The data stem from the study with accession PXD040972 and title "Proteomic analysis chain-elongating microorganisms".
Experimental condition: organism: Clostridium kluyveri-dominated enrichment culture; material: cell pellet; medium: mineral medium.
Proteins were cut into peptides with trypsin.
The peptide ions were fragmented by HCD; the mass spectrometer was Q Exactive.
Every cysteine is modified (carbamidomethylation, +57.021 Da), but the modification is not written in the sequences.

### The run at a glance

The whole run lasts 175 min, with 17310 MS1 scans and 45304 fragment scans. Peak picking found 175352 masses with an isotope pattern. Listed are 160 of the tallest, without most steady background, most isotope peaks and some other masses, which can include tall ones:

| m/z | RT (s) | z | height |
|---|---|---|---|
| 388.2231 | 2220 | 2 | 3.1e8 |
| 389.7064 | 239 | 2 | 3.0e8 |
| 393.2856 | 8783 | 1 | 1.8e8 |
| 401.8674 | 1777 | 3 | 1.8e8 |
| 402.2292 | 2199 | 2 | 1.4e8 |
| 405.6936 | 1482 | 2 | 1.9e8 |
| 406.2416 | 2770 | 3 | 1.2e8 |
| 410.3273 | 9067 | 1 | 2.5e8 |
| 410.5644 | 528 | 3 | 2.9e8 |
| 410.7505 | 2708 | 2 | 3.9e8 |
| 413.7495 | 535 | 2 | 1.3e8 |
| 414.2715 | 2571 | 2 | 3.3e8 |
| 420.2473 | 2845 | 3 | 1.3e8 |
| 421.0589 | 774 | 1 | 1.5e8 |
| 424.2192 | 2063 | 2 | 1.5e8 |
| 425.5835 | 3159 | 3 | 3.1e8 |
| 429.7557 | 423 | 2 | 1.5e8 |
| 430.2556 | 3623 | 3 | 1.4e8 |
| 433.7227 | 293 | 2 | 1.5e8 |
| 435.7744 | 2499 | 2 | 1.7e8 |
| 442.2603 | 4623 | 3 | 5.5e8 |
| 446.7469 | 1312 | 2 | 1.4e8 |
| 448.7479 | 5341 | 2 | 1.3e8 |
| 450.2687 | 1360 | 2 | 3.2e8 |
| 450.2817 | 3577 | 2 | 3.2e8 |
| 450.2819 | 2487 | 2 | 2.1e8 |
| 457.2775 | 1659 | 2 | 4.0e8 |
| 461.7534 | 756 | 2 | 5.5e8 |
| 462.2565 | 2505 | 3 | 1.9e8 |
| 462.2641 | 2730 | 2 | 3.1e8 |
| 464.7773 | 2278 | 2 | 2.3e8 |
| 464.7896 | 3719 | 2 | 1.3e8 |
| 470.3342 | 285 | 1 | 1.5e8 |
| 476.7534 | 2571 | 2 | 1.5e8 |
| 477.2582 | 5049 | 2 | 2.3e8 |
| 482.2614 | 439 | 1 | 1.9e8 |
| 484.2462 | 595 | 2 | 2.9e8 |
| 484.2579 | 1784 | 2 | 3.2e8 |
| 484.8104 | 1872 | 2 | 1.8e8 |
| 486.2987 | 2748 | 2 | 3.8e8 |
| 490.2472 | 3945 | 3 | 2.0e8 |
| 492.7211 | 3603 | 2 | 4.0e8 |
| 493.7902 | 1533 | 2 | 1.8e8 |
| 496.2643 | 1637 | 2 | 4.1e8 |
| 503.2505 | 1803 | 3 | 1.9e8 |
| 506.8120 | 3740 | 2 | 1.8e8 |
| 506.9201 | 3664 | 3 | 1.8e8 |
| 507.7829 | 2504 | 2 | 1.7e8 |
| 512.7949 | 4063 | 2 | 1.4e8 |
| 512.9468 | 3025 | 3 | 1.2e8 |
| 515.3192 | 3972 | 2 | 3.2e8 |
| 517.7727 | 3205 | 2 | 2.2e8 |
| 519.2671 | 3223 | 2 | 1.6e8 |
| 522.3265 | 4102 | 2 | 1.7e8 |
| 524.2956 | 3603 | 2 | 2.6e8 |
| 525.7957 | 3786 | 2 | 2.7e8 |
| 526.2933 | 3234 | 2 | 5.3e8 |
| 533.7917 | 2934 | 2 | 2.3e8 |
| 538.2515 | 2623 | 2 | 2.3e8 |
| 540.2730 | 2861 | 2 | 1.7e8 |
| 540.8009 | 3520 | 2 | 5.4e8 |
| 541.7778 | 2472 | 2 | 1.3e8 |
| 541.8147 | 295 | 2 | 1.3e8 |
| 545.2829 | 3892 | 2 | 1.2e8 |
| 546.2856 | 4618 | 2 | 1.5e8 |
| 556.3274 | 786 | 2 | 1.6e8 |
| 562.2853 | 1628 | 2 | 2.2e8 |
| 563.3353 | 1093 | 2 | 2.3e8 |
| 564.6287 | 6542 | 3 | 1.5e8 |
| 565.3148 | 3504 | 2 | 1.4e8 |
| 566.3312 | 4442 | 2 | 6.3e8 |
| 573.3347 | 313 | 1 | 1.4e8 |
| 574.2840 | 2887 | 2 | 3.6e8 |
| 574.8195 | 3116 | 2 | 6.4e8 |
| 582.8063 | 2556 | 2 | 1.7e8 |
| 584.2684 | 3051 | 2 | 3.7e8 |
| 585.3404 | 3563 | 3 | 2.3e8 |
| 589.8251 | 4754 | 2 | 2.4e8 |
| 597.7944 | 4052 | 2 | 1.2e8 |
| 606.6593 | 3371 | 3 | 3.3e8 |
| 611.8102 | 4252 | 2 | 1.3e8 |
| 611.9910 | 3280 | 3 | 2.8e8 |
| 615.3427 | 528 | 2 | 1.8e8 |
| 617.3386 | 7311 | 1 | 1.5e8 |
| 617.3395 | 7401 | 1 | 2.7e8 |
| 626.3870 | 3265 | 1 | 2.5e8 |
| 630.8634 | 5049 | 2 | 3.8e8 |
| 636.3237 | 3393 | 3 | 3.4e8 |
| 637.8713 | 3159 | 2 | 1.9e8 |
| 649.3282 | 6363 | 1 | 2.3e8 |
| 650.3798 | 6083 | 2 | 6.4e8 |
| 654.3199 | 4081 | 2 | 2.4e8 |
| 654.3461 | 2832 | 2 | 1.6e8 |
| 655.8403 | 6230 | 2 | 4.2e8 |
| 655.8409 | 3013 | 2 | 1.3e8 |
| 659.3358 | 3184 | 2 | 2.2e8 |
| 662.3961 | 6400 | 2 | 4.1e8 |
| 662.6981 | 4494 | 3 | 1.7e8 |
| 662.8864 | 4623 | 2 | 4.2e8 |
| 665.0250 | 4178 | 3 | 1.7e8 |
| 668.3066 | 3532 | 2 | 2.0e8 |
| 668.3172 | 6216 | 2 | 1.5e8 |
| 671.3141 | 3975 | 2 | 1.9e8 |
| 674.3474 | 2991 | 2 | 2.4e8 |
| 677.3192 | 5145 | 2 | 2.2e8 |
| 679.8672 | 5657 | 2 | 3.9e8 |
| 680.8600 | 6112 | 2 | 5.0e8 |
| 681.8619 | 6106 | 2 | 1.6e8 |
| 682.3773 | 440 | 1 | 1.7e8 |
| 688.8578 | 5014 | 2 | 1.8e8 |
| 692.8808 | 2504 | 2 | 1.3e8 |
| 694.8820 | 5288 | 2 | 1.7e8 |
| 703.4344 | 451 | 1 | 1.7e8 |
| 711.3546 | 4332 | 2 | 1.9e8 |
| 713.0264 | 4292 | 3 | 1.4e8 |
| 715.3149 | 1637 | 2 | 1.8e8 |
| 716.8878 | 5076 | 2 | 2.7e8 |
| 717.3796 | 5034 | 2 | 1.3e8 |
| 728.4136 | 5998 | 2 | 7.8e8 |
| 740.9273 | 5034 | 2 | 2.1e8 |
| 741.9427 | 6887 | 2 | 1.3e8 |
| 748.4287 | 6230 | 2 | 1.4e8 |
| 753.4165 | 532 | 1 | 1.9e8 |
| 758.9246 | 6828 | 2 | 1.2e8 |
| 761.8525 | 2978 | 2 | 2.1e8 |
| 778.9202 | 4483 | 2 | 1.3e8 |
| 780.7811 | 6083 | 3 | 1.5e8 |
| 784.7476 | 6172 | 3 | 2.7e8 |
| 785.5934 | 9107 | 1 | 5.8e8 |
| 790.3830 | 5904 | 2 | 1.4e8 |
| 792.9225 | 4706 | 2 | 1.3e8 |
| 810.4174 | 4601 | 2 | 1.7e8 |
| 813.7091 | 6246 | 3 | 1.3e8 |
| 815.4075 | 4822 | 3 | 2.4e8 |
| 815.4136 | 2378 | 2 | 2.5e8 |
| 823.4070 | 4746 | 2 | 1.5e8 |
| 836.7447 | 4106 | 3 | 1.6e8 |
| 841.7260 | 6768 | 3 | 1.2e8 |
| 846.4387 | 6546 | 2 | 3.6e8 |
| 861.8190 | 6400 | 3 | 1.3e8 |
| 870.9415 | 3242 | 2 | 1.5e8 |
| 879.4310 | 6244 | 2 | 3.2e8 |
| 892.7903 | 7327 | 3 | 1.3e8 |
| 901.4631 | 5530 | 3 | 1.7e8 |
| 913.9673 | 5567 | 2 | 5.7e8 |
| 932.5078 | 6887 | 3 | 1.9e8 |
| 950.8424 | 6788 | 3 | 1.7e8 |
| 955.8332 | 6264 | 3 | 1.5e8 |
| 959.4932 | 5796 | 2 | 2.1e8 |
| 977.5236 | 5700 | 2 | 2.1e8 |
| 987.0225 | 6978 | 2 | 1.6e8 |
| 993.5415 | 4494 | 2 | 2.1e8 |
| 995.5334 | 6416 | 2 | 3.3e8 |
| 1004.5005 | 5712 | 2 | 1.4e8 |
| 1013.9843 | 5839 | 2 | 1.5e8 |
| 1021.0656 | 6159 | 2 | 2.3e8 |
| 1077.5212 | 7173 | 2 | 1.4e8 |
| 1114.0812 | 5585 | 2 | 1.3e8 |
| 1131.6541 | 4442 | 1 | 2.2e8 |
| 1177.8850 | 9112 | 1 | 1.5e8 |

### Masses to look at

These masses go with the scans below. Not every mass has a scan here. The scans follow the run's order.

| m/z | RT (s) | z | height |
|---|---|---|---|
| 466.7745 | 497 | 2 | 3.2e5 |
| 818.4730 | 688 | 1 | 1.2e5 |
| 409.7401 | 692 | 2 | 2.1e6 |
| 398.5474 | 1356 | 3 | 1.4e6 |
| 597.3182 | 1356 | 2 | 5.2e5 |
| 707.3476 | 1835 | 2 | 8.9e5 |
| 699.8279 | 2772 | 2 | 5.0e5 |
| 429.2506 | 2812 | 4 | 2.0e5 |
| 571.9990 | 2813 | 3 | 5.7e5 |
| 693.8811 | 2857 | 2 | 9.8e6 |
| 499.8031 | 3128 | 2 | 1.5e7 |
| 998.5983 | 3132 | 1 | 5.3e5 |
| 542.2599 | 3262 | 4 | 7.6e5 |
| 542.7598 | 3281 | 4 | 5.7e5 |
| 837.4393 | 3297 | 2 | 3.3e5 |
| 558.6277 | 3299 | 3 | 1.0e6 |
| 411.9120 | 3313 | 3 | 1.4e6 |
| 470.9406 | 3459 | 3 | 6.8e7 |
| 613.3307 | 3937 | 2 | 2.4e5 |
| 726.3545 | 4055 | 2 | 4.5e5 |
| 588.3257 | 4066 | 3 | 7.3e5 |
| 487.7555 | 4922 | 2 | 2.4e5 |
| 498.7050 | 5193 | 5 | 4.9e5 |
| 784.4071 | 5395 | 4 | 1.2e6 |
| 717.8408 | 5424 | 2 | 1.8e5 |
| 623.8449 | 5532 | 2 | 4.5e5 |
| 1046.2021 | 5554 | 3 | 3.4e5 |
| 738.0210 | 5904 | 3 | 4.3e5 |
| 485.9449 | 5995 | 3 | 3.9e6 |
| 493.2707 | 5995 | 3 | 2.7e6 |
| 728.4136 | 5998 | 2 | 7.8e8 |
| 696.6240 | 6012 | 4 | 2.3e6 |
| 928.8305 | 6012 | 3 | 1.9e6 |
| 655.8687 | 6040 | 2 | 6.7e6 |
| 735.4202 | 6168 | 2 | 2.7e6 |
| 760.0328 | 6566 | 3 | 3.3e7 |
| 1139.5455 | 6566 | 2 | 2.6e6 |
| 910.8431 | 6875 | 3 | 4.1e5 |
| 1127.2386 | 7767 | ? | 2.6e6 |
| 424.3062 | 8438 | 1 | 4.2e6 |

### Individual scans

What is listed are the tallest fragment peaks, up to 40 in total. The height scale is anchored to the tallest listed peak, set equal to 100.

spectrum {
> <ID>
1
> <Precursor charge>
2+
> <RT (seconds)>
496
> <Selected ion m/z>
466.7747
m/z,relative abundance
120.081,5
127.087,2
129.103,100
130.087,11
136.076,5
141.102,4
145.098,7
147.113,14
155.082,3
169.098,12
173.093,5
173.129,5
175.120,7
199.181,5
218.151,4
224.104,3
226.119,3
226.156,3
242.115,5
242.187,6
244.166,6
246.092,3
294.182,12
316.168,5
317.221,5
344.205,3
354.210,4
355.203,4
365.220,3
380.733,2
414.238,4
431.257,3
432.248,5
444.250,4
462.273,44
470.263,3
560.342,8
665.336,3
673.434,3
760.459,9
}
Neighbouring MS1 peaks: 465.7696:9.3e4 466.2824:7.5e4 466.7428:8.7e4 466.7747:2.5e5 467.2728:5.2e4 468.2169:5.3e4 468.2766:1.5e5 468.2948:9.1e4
What each peak is: 129.103 [y1-H2O]; 130.087 [y1-NH3]; 145.098 [a2]; 147.113 [y1]; 155.082 [b2-H2O]; 173.093 [b2]; 218.151 [y2]; 242.115 [b3-H2O]; 317.221 [y3]; 355.203 [b4-H2O]; 380.733 [y7^2]; 414.238 [y4-H2O]; 431.257 [y8^2]; 432.248 [y4]; 444.250 [int(SIKD)]; 560.342 [y5]; 673.434 [y6]; 760.459 [y7]
Best match: ATSIKDVAK 99%

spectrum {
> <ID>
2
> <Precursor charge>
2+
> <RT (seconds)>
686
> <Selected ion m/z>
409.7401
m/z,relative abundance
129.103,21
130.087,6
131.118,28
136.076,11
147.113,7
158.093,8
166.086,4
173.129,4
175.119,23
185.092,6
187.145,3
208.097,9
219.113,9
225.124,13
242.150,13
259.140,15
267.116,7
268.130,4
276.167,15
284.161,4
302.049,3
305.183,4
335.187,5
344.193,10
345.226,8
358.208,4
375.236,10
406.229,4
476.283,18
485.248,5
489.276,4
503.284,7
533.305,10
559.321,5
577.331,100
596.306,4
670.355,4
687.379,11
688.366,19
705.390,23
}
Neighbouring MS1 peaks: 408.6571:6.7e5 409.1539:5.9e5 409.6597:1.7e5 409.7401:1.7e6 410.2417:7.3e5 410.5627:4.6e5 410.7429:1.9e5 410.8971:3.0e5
What each peak is: 158.093 [y1-NH3]; 175.119 [y1]; 225.124 [b2-NH3]; 242.150 [b2]; 259.140 [y2-NH3]; 276.167 [y2]; 344.193 [y6-H2O^2]; 358.208 [y3-NH3]; 375.236 [y3]; 476.283 [y4]; 559.321 [y5-H2O]; 577.331 [y5]; 687.379 [y6-H2O]; 688.366 [y6-NH3]; 705.390 [y6]
Best match: IQTTVTR 99%

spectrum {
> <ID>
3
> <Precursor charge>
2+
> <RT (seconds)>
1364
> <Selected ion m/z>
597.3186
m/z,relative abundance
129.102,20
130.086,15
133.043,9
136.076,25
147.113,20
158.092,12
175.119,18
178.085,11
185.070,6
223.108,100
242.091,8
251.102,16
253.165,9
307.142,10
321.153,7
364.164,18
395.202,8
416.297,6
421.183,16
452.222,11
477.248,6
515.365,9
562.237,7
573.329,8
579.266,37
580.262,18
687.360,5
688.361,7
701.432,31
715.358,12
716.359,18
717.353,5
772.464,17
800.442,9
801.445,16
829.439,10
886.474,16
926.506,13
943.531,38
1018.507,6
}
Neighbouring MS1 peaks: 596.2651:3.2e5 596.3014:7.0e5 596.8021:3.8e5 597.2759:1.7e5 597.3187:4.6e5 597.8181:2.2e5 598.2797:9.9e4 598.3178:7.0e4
What each peak is: 129.102 [y1-H2O]; 130.086 [y1-NH3]; 136.076 [immonium Y]; 147.113 [y1]; 223.108 [a2]; 251.102 [b2]; 416.297 [y3]; 515.365 [y4]; 701.432 [y6]; 772.464 [y7]; 926.506 [y9-NH3]; 943.531 [y9]
Best match: SYGNAGEVIRK 99%

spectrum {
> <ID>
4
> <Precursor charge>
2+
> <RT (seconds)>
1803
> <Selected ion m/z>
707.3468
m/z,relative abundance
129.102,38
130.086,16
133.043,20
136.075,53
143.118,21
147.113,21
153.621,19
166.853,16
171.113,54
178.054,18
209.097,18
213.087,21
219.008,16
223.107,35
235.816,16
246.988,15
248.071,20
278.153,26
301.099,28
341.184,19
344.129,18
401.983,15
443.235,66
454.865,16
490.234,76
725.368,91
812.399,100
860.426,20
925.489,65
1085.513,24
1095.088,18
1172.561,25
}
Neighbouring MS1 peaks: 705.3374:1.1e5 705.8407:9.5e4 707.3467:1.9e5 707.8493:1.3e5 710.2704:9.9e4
What each peak is: 133.043 [immonium C(cam)]; 143.118 [a2]; 171.113 [b2]; 248.071 [int(SC)]; 443.235 [y4]; 725.368 [y7]; 812.399 [y8]; 925.489 [y9]; 1085.513 [y10]
Best match: VAASCISPANPGNR 99%

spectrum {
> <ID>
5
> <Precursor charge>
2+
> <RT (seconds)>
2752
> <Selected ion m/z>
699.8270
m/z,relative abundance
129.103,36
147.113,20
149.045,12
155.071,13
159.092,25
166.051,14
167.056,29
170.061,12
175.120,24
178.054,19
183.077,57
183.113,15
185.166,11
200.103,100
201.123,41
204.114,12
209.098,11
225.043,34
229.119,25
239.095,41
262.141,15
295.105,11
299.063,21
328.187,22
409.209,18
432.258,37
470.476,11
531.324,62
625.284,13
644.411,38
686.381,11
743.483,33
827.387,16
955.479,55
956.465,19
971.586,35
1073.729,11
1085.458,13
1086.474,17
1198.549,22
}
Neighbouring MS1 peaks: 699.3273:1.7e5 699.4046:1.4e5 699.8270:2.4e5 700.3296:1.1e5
What each peak is: 129.103 [y1-H2O]; 147.113 [y1]; 183.077 [b2-NH3]; 200.103 [b2]; 262.141 [y2]; 409.209 [y3]; 625.284 [y5]; 827.387 [y7]; 1085.458 [y9]; 1198.549 [y10]
Best match: AQIEETTSEFDK via the M+1 peak 99%

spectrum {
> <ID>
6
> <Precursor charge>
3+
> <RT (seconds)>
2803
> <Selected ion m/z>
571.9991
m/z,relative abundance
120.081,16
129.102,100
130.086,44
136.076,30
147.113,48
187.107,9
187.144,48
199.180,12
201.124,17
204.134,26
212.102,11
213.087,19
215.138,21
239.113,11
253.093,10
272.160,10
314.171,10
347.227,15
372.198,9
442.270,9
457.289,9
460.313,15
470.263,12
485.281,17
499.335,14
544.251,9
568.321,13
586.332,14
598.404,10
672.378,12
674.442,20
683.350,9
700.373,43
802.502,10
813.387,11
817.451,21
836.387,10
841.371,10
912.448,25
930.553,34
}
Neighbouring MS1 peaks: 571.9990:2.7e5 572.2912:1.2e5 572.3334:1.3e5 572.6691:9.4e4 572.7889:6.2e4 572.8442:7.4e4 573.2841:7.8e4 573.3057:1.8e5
What each peak is: 129.102 [y1-H2O]; 130.086 [y1-NH3]; 147.113 [y1]; 347.227 [y3]; 372.198 [b3]; 457.289 [a4]; 460.313 [y4]; 485.281 [b4]; 568.321 [b5-H2O]; 586.332 [b5]; 672.378 [a6]; 674.442 [y6]; 683.350 [b6-NH3]; 700.373 [b6]; 912.448 [b8]
Best match: RQSITNPDKTIISIK 99%

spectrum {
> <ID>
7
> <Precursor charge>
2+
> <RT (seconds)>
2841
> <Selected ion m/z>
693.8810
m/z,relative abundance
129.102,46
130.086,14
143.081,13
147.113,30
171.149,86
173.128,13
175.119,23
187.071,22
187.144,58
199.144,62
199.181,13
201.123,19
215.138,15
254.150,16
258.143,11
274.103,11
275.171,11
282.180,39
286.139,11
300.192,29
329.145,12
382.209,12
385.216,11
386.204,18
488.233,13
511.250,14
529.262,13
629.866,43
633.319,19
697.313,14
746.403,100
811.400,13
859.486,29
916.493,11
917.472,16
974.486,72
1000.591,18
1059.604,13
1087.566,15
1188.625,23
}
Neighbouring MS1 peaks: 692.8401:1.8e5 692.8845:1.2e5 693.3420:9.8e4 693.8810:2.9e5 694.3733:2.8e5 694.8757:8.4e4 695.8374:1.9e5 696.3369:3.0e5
What each peak is: 129.102 [y1-H2O]; 130.086 [y1-NH3]; 147.113 [y1]; 171.149 [a2]; 173.128 [int(VT-CO)]; 187.144 [int(TL-CO)]; 199.144 [b2]; 201.123 [int(VT)]; 215.138 [int(TL)]; 258.143 [y2-NH3]; 275.171 [y2]; 282.180 [b3-H2O]; 300.192 [b3]; 385.216 [y3-H2O]; 386.204 [y3-NH3]; 633.319 [y5]; 746.403 [y6]; 917.472 [y8]; 974.486 [y9]; 1087.566 [y10]; 1188.625 [y11]
Best match: VVTLGGNLTEQQK 99%

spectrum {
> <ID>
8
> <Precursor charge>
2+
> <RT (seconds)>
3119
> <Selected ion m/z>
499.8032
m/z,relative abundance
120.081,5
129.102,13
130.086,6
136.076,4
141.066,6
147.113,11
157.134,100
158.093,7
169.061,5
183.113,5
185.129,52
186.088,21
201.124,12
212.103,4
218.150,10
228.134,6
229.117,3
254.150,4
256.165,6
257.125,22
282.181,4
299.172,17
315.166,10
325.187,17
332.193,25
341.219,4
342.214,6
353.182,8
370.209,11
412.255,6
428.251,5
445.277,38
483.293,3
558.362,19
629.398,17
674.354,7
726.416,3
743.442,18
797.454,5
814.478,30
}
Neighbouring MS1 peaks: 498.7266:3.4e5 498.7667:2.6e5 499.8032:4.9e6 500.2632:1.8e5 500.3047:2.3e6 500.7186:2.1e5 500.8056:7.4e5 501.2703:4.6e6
What each peak is: 129.102 [y1-H2O]; 130.086 [y1-NH3]; 147.113 [y1]; 157.134 [a2]; 158.093 [int(AN-CO)]; 185.129 [b2]; 186.088 [int(AN)]; 201.124 [y2-NH3]; 218.150 [y2]; 228.134 [int(LN)]; 256.165 [b3]; 257.125 [int(ANA)]; 299.172 [int(LAN)]; 315.166 [y3-NH3]; 332.193 [y3]; 341.219 [int(ILN)]; 342.214 [a4]; 353.182 [b4-NH3]; 370.209 [b4]; 412.255 [int(NAIL)]; 428.251 [y4-NH3]; 445.277 [y4]; 558.362 [y5]; 629.398 [y6]; 726.416 [y7-NH3]; 743.442 [y7]; 797.454 [y8-NH3]; 814.478 [y8]
Best match: ALANAILNAK 99%

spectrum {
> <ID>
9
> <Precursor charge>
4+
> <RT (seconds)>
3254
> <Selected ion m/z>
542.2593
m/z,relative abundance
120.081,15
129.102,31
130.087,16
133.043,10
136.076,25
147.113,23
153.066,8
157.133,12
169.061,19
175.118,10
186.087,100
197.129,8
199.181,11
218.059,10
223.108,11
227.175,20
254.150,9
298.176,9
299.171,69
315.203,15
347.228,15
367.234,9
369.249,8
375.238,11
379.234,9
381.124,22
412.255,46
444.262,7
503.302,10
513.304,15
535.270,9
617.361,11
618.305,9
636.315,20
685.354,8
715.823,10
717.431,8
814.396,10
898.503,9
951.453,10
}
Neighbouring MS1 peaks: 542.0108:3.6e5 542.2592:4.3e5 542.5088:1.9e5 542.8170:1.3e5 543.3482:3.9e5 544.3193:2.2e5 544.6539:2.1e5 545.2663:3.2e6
What each peak is: 120.081 [immonium F]; 129.102 [y1-H2O]; 130.087 [y1-NH3]; 133.043 [immonium C(cam)]; 136.076 [immonium Y]; 147.113 [y1]; 298.176 [y3-NH3]; 315.203 [y3]; 375.238 [b3]; 381.124 [int(CGY)]; 412.255 [y4]; 513.304 [y5]; 535.270 [b4]; 618.305 [b5-H2O]; 636.315 [b5]; 685.354 [y7]; 715.823 [y13^2]; 814.396 [y8]; 951.453 [y9]
Best match: KFVCTVCGYVHEGDTPPAK via the M+1 peak 99%

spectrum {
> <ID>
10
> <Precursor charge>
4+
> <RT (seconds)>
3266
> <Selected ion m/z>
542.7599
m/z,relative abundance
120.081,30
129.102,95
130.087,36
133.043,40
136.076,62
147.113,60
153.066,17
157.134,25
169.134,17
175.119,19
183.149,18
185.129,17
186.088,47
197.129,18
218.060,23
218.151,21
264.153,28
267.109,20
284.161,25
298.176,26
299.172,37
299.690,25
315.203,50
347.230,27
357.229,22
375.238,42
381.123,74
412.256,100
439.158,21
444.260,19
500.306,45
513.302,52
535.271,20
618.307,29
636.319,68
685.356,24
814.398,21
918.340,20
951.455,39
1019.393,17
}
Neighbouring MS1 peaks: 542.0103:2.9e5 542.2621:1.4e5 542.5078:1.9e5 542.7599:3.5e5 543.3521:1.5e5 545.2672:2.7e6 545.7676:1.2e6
What each peak is: 120.081 [immonium F]; 129.102 [y1-H2O]; 130.087 [y1-NH3]; 133.043 [immonium C(cam)]; 136.076 [immonium Y]; 147.113 [y1]; 218.060 [int(CG)]; 218.151 [y2]; 267.109 [int(HE)]; 298.176 [y3-NH3]; 315.203 [y3]; 357.229 [b3-H2O]; 375.238 [b3]; 381.123 [int(CGY)]; 412.256 [y4]; 439.158 [int(HEGD)]; 513.302 [y5]; 535.271 [b4]; 618.307 [b5-H2O]; 636.319 [b5]; 685.356 [y7]; 814.398 [y8]; 951.455 [y9]
Best match: KFVCTVCGYVHEGDTPPAK via the M+3 peak 99%

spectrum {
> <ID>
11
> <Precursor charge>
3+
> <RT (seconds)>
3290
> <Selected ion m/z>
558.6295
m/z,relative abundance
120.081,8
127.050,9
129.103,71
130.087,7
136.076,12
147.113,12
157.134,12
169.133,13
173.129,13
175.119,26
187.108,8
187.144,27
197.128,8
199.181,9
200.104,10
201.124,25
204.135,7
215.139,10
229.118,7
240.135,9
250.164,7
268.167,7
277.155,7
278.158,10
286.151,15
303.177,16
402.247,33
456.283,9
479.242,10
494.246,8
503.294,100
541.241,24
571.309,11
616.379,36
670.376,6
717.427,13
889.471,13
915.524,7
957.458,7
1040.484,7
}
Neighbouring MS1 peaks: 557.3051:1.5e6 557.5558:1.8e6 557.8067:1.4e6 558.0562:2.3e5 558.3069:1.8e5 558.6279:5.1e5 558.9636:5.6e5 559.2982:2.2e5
What each peak is: 175.119 [y1]; 187.144 [int(TL-CO)]; 197.128 [int(TL-H2O)]; 201.124 [a2]; 215.139 [int(TL)]; 229.118 [b2]; 277.155 [b5-H2O^2]; 286.151 [y2-NH3]; 303.177 [y2]; 402.247 [y3]; 456.283 [b4]; 494.246 [y9-NH3^2]; 503.294 [y4]; 571.309 [b5]; 616.379 [y5]; 670.376 [b6]; 717.427 [y6]; 889.471 [y8]; 957.458 [b9]; 1040.484 [b10-H2O]
Best match: VEKVDVDGDTLTVQR 99%

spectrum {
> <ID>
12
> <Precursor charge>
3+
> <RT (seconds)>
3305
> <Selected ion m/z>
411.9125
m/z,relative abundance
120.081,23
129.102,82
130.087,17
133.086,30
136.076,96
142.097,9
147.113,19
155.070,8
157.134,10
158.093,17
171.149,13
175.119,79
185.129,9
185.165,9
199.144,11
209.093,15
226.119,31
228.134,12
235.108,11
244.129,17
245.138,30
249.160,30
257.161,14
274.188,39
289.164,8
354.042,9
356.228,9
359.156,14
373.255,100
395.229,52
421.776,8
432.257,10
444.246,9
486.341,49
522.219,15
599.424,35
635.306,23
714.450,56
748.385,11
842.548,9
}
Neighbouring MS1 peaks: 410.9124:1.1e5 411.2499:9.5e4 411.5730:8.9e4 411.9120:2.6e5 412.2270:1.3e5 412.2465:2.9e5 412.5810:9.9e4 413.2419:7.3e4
What each peak is: 136.076 [immonium Y]; 158.093 [y1-NH3]; 171.149 [int(VV-CO)]; 175.119 [y1]; 199.144 [int(VV)]; 244.129 [int(DK)]; 249.160 [a2]; 257.161 [y2-NH3]; 274.188 [y2]; 356.228 [y3-NH3]; 359.156 [int(DKD)]; 373.255 [y3]; 421.776 [y7^2]; 486.341 [y4]; 522.219 [int(YDKD)]; 599.424 [y5]; 635.306 [b5]; 714.450 [y6]; 748.385 [b6]; 842.548 [y7]
Best match: LYDKDIIVVR 99%

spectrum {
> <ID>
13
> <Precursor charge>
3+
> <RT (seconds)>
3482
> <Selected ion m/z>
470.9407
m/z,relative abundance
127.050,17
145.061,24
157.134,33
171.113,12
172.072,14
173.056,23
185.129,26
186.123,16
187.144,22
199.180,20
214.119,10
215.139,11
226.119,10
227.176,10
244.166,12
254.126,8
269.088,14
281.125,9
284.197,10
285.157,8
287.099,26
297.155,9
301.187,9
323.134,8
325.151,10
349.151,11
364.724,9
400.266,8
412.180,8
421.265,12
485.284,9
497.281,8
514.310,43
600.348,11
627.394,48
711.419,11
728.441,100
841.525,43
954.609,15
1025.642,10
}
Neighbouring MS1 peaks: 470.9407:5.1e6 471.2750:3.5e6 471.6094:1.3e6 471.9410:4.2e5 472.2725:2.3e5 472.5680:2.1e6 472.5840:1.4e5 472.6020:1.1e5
What each peak is: 145.061 [a2]; 157.134 [int(AL-CO)]; 171.113 [int(VA)]; 172.072 [int(GN)]; 173.056 [b2]; 185.129 [int(AL)]; 186.123 [int(NV-CO)]; 187.144 [int(IT-CO)]; 199.180 [int(LI-CO)]; 214.119 [int(NV)]; 215.139 [int(IT)]; 227.176 [int(LI)]; 244.166 [y2]; 269.088 [b3-H2O]; 284.197 [int(VAL)]; 285.157 [int(NVA)]; 287.099 [b3]; 364.724 [y6^2]; 400.266 [y3]; 421.265 [y7^2]; 485.284 [int(TLNR)]; 497.281 [y4-NH3]; 514.310 [y4]; 627.394 [y5]; 711.419 [y6-NH3]; 728.441 [y6]; 841.525 [y7]; 954.609 [y8]; 1025.642 [y9]
Best match: DGNVALITLNRPK 75%

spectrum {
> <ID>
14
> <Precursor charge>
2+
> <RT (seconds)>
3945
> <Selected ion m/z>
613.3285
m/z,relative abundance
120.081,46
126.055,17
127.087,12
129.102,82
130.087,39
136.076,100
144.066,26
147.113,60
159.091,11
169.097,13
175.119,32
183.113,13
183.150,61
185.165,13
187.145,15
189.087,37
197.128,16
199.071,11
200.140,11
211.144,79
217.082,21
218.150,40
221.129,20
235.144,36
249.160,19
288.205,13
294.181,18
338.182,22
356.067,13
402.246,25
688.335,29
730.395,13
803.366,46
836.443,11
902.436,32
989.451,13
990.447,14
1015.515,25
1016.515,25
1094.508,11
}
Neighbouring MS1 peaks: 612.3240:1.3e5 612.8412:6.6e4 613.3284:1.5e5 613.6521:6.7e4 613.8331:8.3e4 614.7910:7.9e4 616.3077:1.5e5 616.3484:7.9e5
What each peak is: 175.119 [y1]; 183.150 [a2]; 211.144 [b2]; 288.205 [y2]; 402.246 [y3]; 688.335 [y6]; 803.366 [y7]; 902.436 [y8]; 1015.515 [y9]; 1016.515 [y9 isotope]
Best match: LPLVDGNN[Deamidated]NLR 70%; or LPLVDGN[Deamidated]NNLR 15%; or LPLVDGNNN[Deamidated]LR 5%
Localization is not certain.

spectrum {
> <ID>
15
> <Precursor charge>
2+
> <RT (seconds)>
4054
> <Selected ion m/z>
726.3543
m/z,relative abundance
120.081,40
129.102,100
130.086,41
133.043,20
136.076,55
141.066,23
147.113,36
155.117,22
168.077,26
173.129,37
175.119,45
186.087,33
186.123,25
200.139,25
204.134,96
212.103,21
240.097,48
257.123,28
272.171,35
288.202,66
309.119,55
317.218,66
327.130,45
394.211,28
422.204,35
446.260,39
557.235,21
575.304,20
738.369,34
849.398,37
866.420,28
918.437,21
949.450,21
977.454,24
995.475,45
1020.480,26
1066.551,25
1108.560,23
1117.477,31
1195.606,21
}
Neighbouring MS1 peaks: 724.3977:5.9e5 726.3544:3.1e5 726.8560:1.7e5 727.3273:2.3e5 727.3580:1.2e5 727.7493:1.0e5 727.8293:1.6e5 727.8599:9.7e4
What each peak is: 129.102 [y1-H2O]; 130.086 [y1-NH3]; 136.076 [immonium Y]; 147.113 [y1]; 168.077 [b2-H2O]; 186.087 [b2]; 186.123 [y2-H2O]; 204.134 [y2]; 240.097 [b3-NH3]; 257.123 [b3]; 317.218 [y3]; 327.130 [b4-NH3]; 446.260 [y4]; 575.304 [y5]; 738.369 [y6]; 849.398 [y7-NH3]; 866.420 [y7]; 977.454 [y8-H2O]; 995.475 [y8]; 1108.560 [y9]; 1117.477 [b10-H2O]
Best match: QGASLEQYEELGK 99%

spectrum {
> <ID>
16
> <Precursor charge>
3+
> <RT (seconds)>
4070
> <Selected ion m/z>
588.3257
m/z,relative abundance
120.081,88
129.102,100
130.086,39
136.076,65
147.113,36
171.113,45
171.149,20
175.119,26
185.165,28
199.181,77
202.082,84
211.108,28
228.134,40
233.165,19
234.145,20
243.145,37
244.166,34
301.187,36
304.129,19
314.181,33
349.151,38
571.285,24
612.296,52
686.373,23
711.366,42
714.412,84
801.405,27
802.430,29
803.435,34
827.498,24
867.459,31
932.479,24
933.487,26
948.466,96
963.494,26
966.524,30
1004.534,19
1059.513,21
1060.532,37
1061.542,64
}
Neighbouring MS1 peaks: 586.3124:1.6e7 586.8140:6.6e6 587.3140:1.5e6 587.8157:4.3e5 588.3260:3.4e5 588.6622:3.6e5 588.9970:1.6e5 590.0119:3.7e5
What each peak is: 129.102 [y1-H2O]; 130.086 [y1-NH3]; 136.076 [immonium Y]; 147.113 [y1]; 199.181 [a2]; 234.145 [y2]; 612.296 [y6]; 711.366 [y7]; 867.459 [y9]; 966.524 [y10]
Best match: LIN[Deamidated]NNKVVGVVGSYASK 30%; or LINNN[Deamidated]KVVGVVGSYASK 30%; or LINN[Deamidated]NKVVGVVGSYASK 25%
Localization is not certain.

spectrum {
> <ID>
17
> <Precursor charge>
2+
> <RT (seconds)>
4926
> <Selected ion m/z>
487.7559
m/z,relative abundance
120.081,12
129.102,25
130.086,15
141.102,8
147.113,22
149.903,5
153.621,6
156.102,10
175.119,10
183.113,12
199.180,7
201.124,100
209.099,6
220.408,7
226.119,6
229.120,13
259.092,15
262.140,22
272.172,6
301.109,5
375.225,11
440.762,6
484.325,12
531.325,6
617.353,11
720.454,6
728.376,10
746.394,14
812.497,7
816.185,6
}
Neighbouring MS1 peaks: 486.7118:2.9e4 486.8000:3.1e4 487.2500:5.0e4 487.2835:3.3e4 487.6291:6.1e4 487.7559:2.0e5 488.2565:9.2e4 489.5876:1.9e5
What each peak is: 129.102 [y1-H2O]; 130.086 [y1-NH3]; 147.113 [y1]; 201.124 [a2]; 229.120 [b2]; 259.092 [int(EE)]; 262.140 [y2]; 375.225 [y3]; 617.353 [y5]; 746.394 [y6]
Best match: DLEELLDK 90%

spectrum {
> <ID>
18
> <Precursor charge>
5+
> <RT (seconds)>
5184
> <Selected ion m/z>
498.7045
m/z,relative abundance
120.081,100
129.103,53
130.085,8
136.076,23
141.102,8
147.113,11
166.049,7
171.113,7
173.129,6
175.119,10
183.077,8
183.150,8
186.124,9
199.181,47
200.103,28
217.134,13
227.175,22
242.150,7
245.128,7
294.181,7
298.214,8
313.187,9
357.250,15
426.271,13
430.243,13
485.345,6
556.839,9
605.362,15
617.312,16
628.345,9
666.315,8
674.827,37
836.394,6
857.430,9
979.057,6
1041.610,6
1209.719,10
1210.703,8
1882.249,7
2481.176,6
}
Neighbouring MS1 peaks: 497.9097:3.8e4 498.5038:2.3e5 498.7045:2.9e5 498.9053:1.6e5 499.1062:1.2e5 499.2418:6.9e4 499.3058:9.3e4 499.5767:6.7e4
What each peak is: 120.081 [immonium F]; 129.103 [y1-H2O]; 130.085 [y1-NH3]; 147.113 [y1]; 186.124 [int(GK)]; 199.181 [a2]; 200.103 [int(AQ)]; 217.134 [int(PF-CO)]; 227.175 [b2]; 242.150 [int(QL)]; 245.128 [int(PF)]; 298.214 [b3]; 313.187 [int(IAQ)]; 357.250 [y3]; 426.271 [b4]; 430.243 [int(PFGK)]; 485.345 [y4]; 556.839 [y10^2]; 605.362 [y11^2]; 628.345 [int(PFGKPT)]; 1209.719 [y11]
Best match: LIAQLPFGKPTIPAGEKEIKPLK via the M+1 peak 90%

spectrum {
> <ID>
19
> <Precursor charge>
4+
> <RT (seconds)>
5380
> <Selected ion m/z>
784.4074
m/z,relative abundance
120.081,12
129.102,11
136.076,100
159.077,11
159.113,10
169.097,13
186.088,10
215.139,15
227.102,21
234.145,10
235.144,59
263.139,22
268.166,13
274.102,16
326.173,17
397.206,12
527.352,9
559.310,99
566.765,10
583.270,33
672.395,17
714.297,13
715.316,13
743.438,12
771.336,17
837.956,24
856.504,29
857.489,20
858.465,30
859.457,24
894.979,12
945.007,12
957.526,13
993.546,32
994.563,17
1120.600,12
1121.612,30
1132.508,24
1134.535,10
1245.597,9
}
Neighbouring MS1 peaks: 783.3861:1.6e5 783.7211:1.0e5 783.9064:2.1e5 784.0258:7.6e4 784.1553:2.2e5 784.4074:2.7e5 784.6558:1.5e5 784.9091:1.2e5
What each peak is: 159.077 [b2]; 274.102 [b3]; 837.956 [y18^2]; 856.504 [y10]; 894.979 [y19^2]; 993.546 [y11]; 1121.612 [y12]
Best match: TGDITKEDSDAIVNPANSALQHGGGAALAIAR via the M+1 peak 60%

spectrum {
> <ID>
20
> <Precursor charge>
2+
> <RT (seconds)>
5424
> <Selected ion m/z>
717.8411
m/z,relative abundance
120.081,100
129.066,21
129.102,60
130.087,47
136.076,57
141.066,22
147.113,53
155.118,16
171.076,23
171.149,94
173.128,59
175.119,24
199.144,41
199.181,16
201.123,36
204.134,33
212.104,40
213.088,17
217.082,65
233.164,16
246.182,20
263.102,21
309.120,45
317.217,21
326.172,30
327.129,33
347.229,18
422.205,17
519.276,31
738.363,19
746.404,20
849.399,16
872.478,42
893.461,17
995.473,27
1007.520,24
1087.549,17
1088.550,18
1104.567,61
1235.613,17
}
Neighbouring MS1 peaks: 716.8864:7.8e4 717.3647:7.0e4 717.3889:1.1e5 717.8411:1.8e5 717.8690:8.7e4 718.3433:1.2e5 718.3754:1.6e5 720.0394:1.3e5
Compared with scan 15, the neutral mass is about 17.03 Da lighter. The peaks in common include scan 15's y1, y2, y3, y6 and y8.
What each peak is: 129.102 [y1-H2O]; 130.087 [y1-NH3]; 136.076 [immonium Y]; 141.066 [a2]; 147.113 [y1]; 204.134 [y2]; 212.104 [a3]; 309.120 [b4-H2O]; 317.217 [y3]; 327.129 [b4]; 422.205 [b5-H2O]; 738.363 [y6]; 849.399 [y7-NH3]; 995.473 [y8]
Best match: [Gln->pyro-Glu]-QGASLEQYEELGK 99%

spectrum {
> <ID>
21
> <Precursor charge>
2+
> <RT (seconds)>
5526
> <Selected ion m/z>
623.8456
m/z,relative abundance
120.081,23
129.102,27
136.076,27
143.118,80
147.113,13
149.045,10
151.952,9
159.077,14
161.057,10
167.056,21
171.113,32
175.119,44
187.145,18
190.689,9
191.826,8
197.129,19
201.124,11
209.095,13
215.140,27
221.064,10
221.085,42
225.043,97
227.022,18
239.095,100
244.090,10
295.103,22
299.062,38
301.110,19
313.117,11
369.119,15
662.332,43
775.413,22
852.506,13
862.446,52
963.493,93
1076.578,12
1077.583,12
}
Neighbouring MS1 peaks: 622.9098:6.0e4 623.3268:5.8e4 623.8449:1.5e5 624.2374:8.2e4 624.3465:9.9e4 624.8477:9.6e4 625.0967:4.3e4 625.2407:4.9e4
What each peak is: 143.118 [a2]; 171.113 [b2]; 175.119 [y1]; 662.332 [y5]; 775.413 [y6]; 862.446 [y7]; 963.493 [y8]; 1076.578 [y9]; 1077.583 [y9 isotope]
Best match: GIITSINMLER 99%

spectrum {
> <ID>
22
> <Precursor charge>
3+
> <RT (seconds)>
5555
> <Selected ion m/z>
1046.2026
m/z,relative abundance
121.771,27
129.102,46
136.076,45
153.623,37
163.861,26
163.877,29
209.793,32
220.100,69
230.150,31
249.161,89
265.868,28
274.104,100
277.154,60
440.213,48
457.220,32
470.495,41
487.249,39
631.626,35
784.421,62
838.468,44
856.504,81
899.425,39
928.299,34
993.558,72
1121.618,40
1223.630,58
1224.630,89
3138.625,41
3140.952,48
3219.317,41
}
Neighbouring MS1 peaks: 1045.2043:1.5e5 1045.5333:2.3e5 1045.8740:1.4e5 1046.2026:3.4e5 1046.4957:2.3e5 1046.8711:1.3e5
What each peak is: 274.104 [b3]; 856.504 [y10]; 993.558 [y11]; 1121.618 [y12]
Best match: TGDITKEDSDAIVNPANSALQHGGGAALAIAR via the M+3 peak 55%

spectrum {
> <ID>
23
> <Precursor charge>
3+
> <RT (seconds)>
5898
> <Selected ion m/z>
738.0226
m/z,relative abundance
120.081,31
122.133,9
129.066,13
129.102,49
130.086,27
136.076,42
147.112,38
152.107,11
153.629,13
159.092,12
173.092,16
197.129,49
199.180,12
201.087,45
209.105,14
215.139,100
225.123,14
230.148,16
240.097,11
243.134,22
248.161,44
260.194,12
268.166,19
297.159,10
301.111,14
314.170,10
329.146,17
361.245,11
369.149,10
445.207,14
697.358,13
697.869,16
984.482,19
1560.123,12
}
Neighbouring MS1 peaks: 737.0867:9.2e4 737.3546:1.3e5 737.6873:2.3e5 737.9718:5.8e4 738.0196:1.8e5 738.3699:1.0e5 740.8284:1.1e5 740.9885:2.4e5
What each peak is: 129.102 [y1-H2O]; 130.086 [y1-NH3]; 147.112 [y1]; 173.092 [int(AE-CO)]; 201.087 [int(AE)]; 215.139 [a2]; 225.123 [b2-H2O]; 230.148 [y2-H2O]; 243.134 [b2]; 248.161 [y2]; 314.170 [b3]; 329.146 [int(AEQ)]; 361.245 [y3]; 697.358 [y12^2]; 984.482 [y17^2]
Best match: ELAEQMDIRPSSMTEMLTK via the M+2 peak 90%

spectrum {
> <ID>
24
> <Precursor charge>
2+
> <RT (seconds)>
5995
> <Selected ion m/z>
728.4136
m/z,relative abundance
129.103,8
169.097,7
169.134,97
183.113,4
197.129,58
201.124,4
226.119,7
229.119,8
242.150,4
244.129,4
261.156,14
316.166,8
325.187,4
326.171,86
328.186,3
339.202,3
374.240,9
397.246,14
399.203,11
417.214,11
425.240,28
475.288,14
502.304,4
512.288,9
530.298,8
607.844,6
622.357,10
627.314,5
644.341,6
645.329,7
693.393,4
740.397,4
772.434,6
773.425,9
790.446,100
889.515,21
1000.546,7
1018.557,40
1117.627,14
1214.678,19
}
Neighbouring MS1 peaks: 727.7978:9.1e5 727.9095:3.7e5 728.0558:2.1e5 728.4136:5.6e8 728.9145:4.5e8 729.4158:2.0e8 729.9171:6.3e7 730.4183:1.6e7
What each peak is: 129.103 [y1-H2O]; 169.097 [int(PA)]; 169.134 [int(PV-CO)]; 197.129 [int(PV)]; 201.124 [int(VE-CO)]; 229.119 [int(VE)]; 242.150 [b3]; 244.129 [y2-NH3]; 261.156 [y2]; 316.166 [int(PAF)]; 326.171 [int(PVE)]; 328.186 [int(VEV)]; 339.202 [b4]; 374.240 [y3]; 417.214 [int(PAFT)]; 425.240 [int(PVEV)]; 475.288 [y4]; 530.298 [int(PAFTL)]; 607.844 [y11^2]; 622.357 [y5]; 644.341 [int(PAFTLN)]; 693.393 [y6]; 772.434 [y7-H2O]; 773.425 [y7-NH3]; 790.446 [y7]; 889.515 [y8]; 1000.546 [y9-H2O]; 1018.557 [y9]; 1117.627 [y10]; 1214.678 [y11]
Best match: AGIPVEVPAFTLNK 99%

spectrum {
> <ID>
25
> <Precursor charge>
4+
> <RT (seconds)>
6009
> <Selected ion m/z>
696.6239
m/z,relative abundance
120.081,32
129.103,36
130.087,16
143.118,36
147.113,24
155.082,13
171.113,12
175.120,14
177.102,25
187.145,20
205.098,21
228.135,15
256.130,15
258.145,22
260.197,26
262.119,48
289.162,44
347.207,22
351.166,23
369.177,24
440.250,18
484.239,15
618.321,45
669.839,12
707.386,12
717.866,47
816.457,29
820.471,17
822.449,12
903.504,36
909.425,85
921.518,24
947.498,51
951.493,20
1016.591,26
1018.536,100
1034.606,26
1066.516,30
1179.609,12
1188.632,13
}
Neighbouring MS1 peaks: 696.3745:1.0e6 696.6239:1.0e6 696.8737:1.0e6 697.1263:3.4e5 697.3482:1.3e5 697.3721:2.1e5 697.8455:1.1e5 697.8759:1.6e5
What each peak is: 129.103 [y1-H2O]; 130.087 [y1-NH3]; 147.113 [y1]; 256.130 [int(PGT)]; 258.145 [b3]; 260.197 [y2]; 484.239 [int(PGTID)]; 707.386 [b8]; 717.866 [y13^2]; 820.471 [b9]; 822.449 [y7]; 903.504 [b10-H2O]; 921.518 [b10]; 951.493 [y8]; 1016.591 [b11-H2O]; 1034.606 [b11]; 1066.516 [y9]; 1179.609 [y10]; 1188.632 [b24-H2O^2]
Best match: SGLALAHGITLLNSPGTIDEGYRGEIK via the M+1 peak 90%

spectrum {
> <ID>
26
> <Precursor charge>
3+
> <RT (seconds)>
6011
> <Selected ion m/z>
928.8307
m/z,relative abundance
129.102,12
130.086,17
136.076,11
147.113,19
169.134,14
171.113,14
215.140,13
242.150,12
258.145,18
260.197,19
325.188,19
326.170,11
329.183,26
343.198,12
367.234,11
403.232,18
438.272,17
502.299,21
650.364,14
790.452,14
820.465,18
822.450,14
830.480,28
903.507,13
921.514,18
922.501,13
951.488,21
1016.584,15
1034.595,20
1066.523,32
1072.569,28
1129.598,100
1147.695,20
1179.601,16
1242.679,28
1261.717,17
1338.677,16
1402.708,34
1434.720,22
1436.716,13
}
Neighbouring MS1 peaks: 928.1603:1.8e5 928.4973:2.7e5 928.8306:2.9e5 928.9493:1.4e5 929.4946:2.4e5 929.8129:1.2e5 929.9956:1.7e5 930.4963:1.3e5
What each peak is: 129.102 [y1-H2O]; 130.086 [y1-NH3]; 136.076 [immonium Y]; 147.113 [y1]; 171.113 [int(GL)]; 215.140 [int(IT)]; 242.150 [int(GLA)]; 258.145 [b3]; 260.197 [y2]; 329.183 [b4]; 650.364 [b7]; 820.465 [b9]; 822.450 [y7]; 903.507 [b10-H2O]; 921.514 [b10]; 922.501 [p-NH3^3]; 951.488 [y8]; 1016.584 [b11-H2O]; 1034.595 [b11]; 1066.523 [y9]; 1147.695 [b12]; 1179.601 [y10]; 1261.717 [b13]; 1434.720 [y13]
Best match: SGLALAHGITLLNSPGTIDEGYRGEIK via the M+2 peak 99%

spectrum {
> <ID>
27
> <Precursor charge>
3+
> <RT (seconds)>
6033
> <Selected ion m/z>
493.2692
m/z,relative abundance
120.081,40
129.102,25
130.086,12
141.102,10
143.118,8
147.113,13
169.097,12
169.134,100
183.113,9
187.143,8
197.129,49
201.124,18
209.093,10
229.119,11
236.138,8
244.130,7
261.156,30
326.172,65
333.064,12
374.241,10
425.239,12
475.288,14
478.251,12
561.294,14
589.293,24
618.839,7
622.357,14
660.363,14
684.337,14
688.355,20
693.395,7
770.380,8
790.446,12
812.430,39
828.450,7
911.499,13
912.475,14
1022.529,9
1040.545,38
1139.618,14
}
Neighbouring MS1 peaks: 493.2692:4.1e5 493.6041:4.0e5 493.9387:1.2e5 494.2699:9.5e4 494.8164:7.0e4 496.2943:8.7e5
Against scan 24, this peptide measures about 21.97 Da heavier. Shared peaks include that scan's y2, y3, y4, y5, y6 and y7. Moved by the same mass, divided by the ion's charge: scan 24's y9 to 1040.545, y10 to 1139.618, y11^2 to 618.839.
What each peak is: 120.081 [immonium F]; 129.102 [y1-H2O]; 130.086 [y1-NH3]; 147.113 [y1]; 244.130 [y2-NH3]; 261.156 [y2]; 374.241 [y3]; 475.288 [y4]; 561.294 [y10-H2O^2]; 589.293 [b6]; 618.839 [y11^2]; 622.357 [y5]; 688.355 [b7]; 693.395 [y6]; 790.446 [y7]; 1022.529 [y9-H2O]; 1040.545 [y9]; 1139.618 [y10]
Best match: AGIPVEVPAFTLNK + a sodium ion in place of a proton (+21.982 Da) (site open) 90%

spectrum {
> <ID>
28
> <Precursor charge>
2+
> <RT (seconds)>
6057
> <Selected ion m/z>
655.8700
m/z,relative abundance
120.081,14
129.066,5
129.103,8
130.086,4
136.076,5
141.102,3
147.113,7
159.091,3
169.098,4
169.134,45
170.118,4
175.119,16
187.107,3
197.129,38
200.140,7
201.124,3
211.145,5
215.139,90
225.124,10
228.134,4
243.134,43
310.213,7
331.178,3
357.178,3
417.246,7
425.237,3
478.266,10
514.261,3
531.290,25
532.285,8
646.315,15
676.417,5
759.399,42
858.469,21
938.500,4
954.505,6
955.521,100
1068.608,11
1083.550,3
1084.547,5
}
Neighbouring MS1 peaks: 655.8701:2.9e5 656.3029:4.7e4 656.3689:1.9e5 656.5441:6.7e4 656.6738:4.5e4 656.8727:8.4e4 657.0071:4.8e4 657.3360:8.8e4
What each peak is: 169.134 [int(PV-CO)]; 175.119 [y1]; 197.129 [int(PV)]; 200.140 [int(NL-CO)]; 211.145 [int(LP)]; 215.139 [a2]; 225.124 [b2-H2O]; 228.134 [int(NL)]; 243.134 [b2]; 310.213 [int(LPV)]; 357.178 [int(NLE)]; 417.246 [y3]; 425.237 [int(PVLD)]; 478.266 [y8^2]; 514.261 [y4-NH3]; 531.290 [y4]; 646.315 [y5]; 759.399 [y6]; 858.469 [y7]; 938.500 [y8-NH3]; 955.521 [y8]; 1068.608 [y9]
Best match: EILPVLDNLER 99%

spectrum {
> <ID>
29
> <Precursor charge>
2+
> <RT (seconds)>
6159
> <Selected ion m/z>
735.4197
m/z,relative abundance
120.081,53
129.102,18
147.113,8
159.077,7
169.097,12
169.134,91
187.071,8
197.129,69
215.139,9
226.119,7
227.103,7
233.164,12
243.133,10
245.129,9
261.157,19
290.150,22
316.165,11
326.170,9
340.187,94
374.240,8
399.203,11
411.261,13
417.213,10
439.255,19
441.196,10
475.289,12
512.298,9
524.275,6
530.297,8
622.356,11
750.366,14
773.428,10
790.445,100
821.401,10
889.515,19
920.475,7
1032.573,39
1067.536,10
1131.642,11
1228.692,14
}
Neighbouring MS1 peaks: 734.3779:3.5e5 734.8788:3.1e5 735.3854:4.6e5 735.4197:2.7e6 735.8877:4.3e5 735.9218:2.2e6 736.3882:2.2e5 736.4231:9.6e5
Relative to scan 24, the neutral mass is about 14.01 Da heavier. Shared peaks include scan 24's y2, y3, y4, y5, y7 and y8. Moved by the same mass: that scan's y9 to 1032.573, y10 to 1131.642, y11 to 1228.692.
What each peak is: 120.081 [immonium F]; 129.102 [y1-H2O]; 147.113 [y1]; 261.157 [y2]; 316.165 [int(PAF)]; 340.187 [int(PVE[Methyl])]; 374.240 [y3]; 417.213 [int(PAFT)]; 439.255 [int(PVE[Methyl]V)]; 475.289 [y4]; 530.297 [int(PAFTL)]; 622.356 [y5]; 790.445 [y7]; 889.515 [y8]; 1032.573 [y9]; 1131.642 [y10]; 1228.692 [y11]
Best match: AGIPVE[Methyl]VPAFTLNK 90%

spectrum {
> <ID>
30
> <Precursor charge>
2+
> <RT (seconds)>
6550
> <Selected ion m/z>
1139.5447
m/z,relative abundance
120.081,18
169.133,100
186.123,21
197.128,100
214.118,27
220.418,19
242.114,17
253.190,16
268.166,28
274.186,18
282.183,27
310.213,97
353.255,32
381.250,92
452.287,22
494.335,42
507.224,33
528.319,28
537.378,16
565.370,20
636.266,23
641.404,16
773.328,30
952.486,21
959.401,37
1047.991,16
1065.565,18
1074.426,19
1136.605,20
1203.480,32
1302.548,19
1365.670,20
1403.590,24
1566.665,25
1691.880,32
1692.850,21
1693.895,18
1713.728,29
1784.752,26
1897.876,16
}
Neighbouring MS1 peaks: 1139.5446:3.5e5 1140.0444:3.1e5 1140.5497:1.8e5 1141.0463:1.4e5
What each peak is: 120.081 [immonium F]; 169.133 [int(PV-CO)]; 197.128 [int(PV)]; 268.166 [int(APV)]; 282.183 [b3]; 310.213 [int(PVL)]; 353.255 [a4]; 381.250 [b4]; 494.335 [b5]; 507.224 [y4]; 528.319 [int(PVLAF)]; 537.378 [a6]; 565.370 [b6]; 636.266 [y5]; 773.328 [y6]; 959.401 [y7]; 1074.426 [y8]; 1203.480 [y9]; 1302.548 [y10]; 1403.590 [y11]; 1566.665 [y12]; 1713.728 [y13]; 1784.752 [y14]; 1897.876 [y15]
Best match: LAPVLAFYTVEDWHEACEK 99%

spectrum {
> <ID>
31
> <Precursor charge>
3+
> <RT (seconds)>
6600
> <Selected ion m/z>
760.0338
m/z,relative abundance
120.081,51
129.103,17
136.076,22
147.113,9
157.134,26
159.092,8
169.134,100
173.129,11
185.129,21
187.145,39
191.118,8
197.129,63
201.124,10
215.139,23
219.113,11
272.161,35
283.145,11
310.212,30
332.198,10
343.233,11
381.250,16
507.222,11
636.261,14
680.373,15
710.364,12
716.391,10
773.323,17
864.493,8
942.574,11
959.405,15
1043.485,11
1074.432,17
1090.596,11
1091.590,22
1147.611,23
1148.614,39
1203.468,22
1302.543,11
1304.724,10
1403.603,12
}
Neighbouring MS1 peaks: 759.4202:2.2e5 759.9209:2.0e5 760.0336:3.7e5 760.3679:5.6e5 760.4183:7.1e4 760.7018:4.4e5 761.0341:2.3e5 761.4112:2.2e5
The same neutral mass as scan 30, at another charge. Shared peaks include that scan's y4, y5, y6, y7, y8, y9, y10 and y11.
What each peak is: 120.081 [immonium F]; 129.103 [y1-H2O]; 136.076 [immonium Y]; 147.113 [y1]; 157.134 [a2]; 159.092 [immonium W]; 185.129 [b2]; 310.212 [int(PVL)]; 332.198 [int(LAF)]; 381.250 [b4]; 507.222 [y4]; 636.261 [y5]; 773.323 [y6]; 959.405 [y7]; 1074.432 [y8]; 1203.468 [y9]; 1302.543 [y10]; 1403.603 [y11]
Best match: LAPVLAFYTVEDWHEACEK 99%

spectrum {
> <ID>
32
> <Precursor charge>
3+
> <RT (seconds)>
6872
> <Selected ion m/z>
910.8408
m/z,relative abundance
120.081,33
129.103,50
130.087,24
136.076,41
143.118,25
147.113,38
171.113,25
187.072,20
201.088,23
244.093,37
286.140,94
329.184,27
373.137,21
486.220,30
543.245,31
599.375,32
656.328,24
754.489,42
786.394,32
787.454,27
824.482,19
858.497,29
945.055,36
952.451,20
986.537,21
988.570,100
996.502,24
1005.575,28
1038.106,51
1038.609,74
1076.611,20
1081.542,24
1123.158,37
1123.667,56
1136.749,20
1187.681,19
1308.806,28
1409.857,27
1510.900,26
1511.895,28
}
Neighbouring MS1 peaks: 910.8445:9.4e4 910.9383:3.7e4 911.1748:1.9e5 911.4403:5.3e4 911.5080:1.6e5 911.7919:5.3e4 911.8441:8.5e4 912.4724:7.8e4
What each peak is: no ion series assigned
Best match: no confident match

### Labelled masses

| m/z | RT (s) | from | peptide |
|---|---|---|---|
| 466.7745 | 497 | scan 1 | ATSIKDVAK |
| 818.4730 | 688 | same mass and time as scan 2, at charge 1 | IQTTVTR |
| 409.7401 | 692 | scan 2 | IQTTVTR |
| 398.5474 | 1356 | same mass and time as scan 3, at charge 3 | SYGNAGEVIRK |
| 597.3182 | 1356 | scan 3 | SYGNAGEVIRK |
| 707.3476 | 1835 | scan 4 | VAASCISPANPGNR |
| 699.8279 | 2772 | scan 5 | AQIEETTSEFDK via the M+1 peak |
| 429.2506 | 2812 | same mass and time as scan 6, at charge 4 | RQSITNPDKTIISIK |
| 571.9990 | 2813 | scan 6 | RQSITNPDKTIISIK |
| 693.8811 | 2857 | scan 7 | VVTLGGNLTEQQK |
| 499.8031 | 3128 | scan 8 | ALANAILNAK |
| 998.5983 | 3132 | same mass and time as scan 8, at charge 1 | ALANAILNAK |
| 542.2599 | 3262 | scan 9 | KFVCTVCGYVHEGDTPPAK via the M+1 peak |
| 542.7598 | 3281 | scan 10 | KFVCTVCGYVHEGDTPPAK via the M+3 peak |
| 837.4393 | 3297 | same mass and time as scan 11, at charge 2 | VEKVDVDGDTLTVQR |
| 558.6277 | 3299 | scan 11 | VEKVDVDGDTLTVQR |
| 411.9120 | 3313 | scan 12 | LYDKDIIVVR |
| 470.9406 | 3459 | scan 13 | DGNVALITLNRPK (uncertain) |
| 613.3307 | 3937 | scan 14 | LPLVDGNN[Deamidated]NLR (site uncertain) |
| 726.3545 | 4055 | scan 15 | QGASLEQYEELGK |
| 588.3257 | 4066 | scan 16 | LIN[Deamidated]NNKVVGVVGSYASK (site uncertain) |
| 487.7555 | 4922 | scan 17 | DLEELLDK |
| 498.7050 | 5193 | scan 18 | LIAQLPFGKPTIPAGEKEIKPLK via the M+1 peak |
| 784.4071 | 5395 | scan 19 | TGDITKEDSDAIVNPANSALQHGGGAALAIAR via the M+1 peak (uncertain) |
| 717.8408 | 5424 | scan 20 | [Gln->pyro-Glu]-QGASLEQYEELGK |
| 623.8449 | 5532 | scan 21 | GIITSINMLER |
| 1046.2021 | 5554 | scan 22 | TGDITKEDSDAIVNPANSALQHGGGAALAIAR via the M+3 peak (uncertain) |
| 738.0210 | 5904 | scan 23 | ELAEQMDIRPSSMTEMLTK via the M+2 peak |
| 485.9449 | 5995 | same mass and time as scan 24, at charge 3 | AGIPVEVPAFTLNK |
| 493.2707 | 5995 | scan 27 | AGIPVEVPAFTLNK + a sodium ion in place of a proton (+21.982 Da) (site open) |
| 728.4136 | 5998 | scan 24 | AGIPVEVPAFTLNK |
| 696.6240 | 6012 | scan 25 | SGLALAHGITLLNSPGTIDEGYRGEIK via the M+1 peak |
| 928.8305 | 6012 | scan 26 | SGLALAHGITLLNSPGTIDEGYRGEIK via the M+2 peak |
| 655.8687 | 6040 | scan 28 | EILPVLDNLER |
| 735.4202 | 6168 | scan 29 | AGIPVE[Methyl]VPAFTLNK |
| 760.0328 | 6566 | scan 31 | LAPVLAFYTVEDWHEACEK |
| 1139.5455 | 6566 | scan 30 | LAPVLAFYTVEDWHEACEK |
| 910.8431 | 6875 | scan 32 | unknown |
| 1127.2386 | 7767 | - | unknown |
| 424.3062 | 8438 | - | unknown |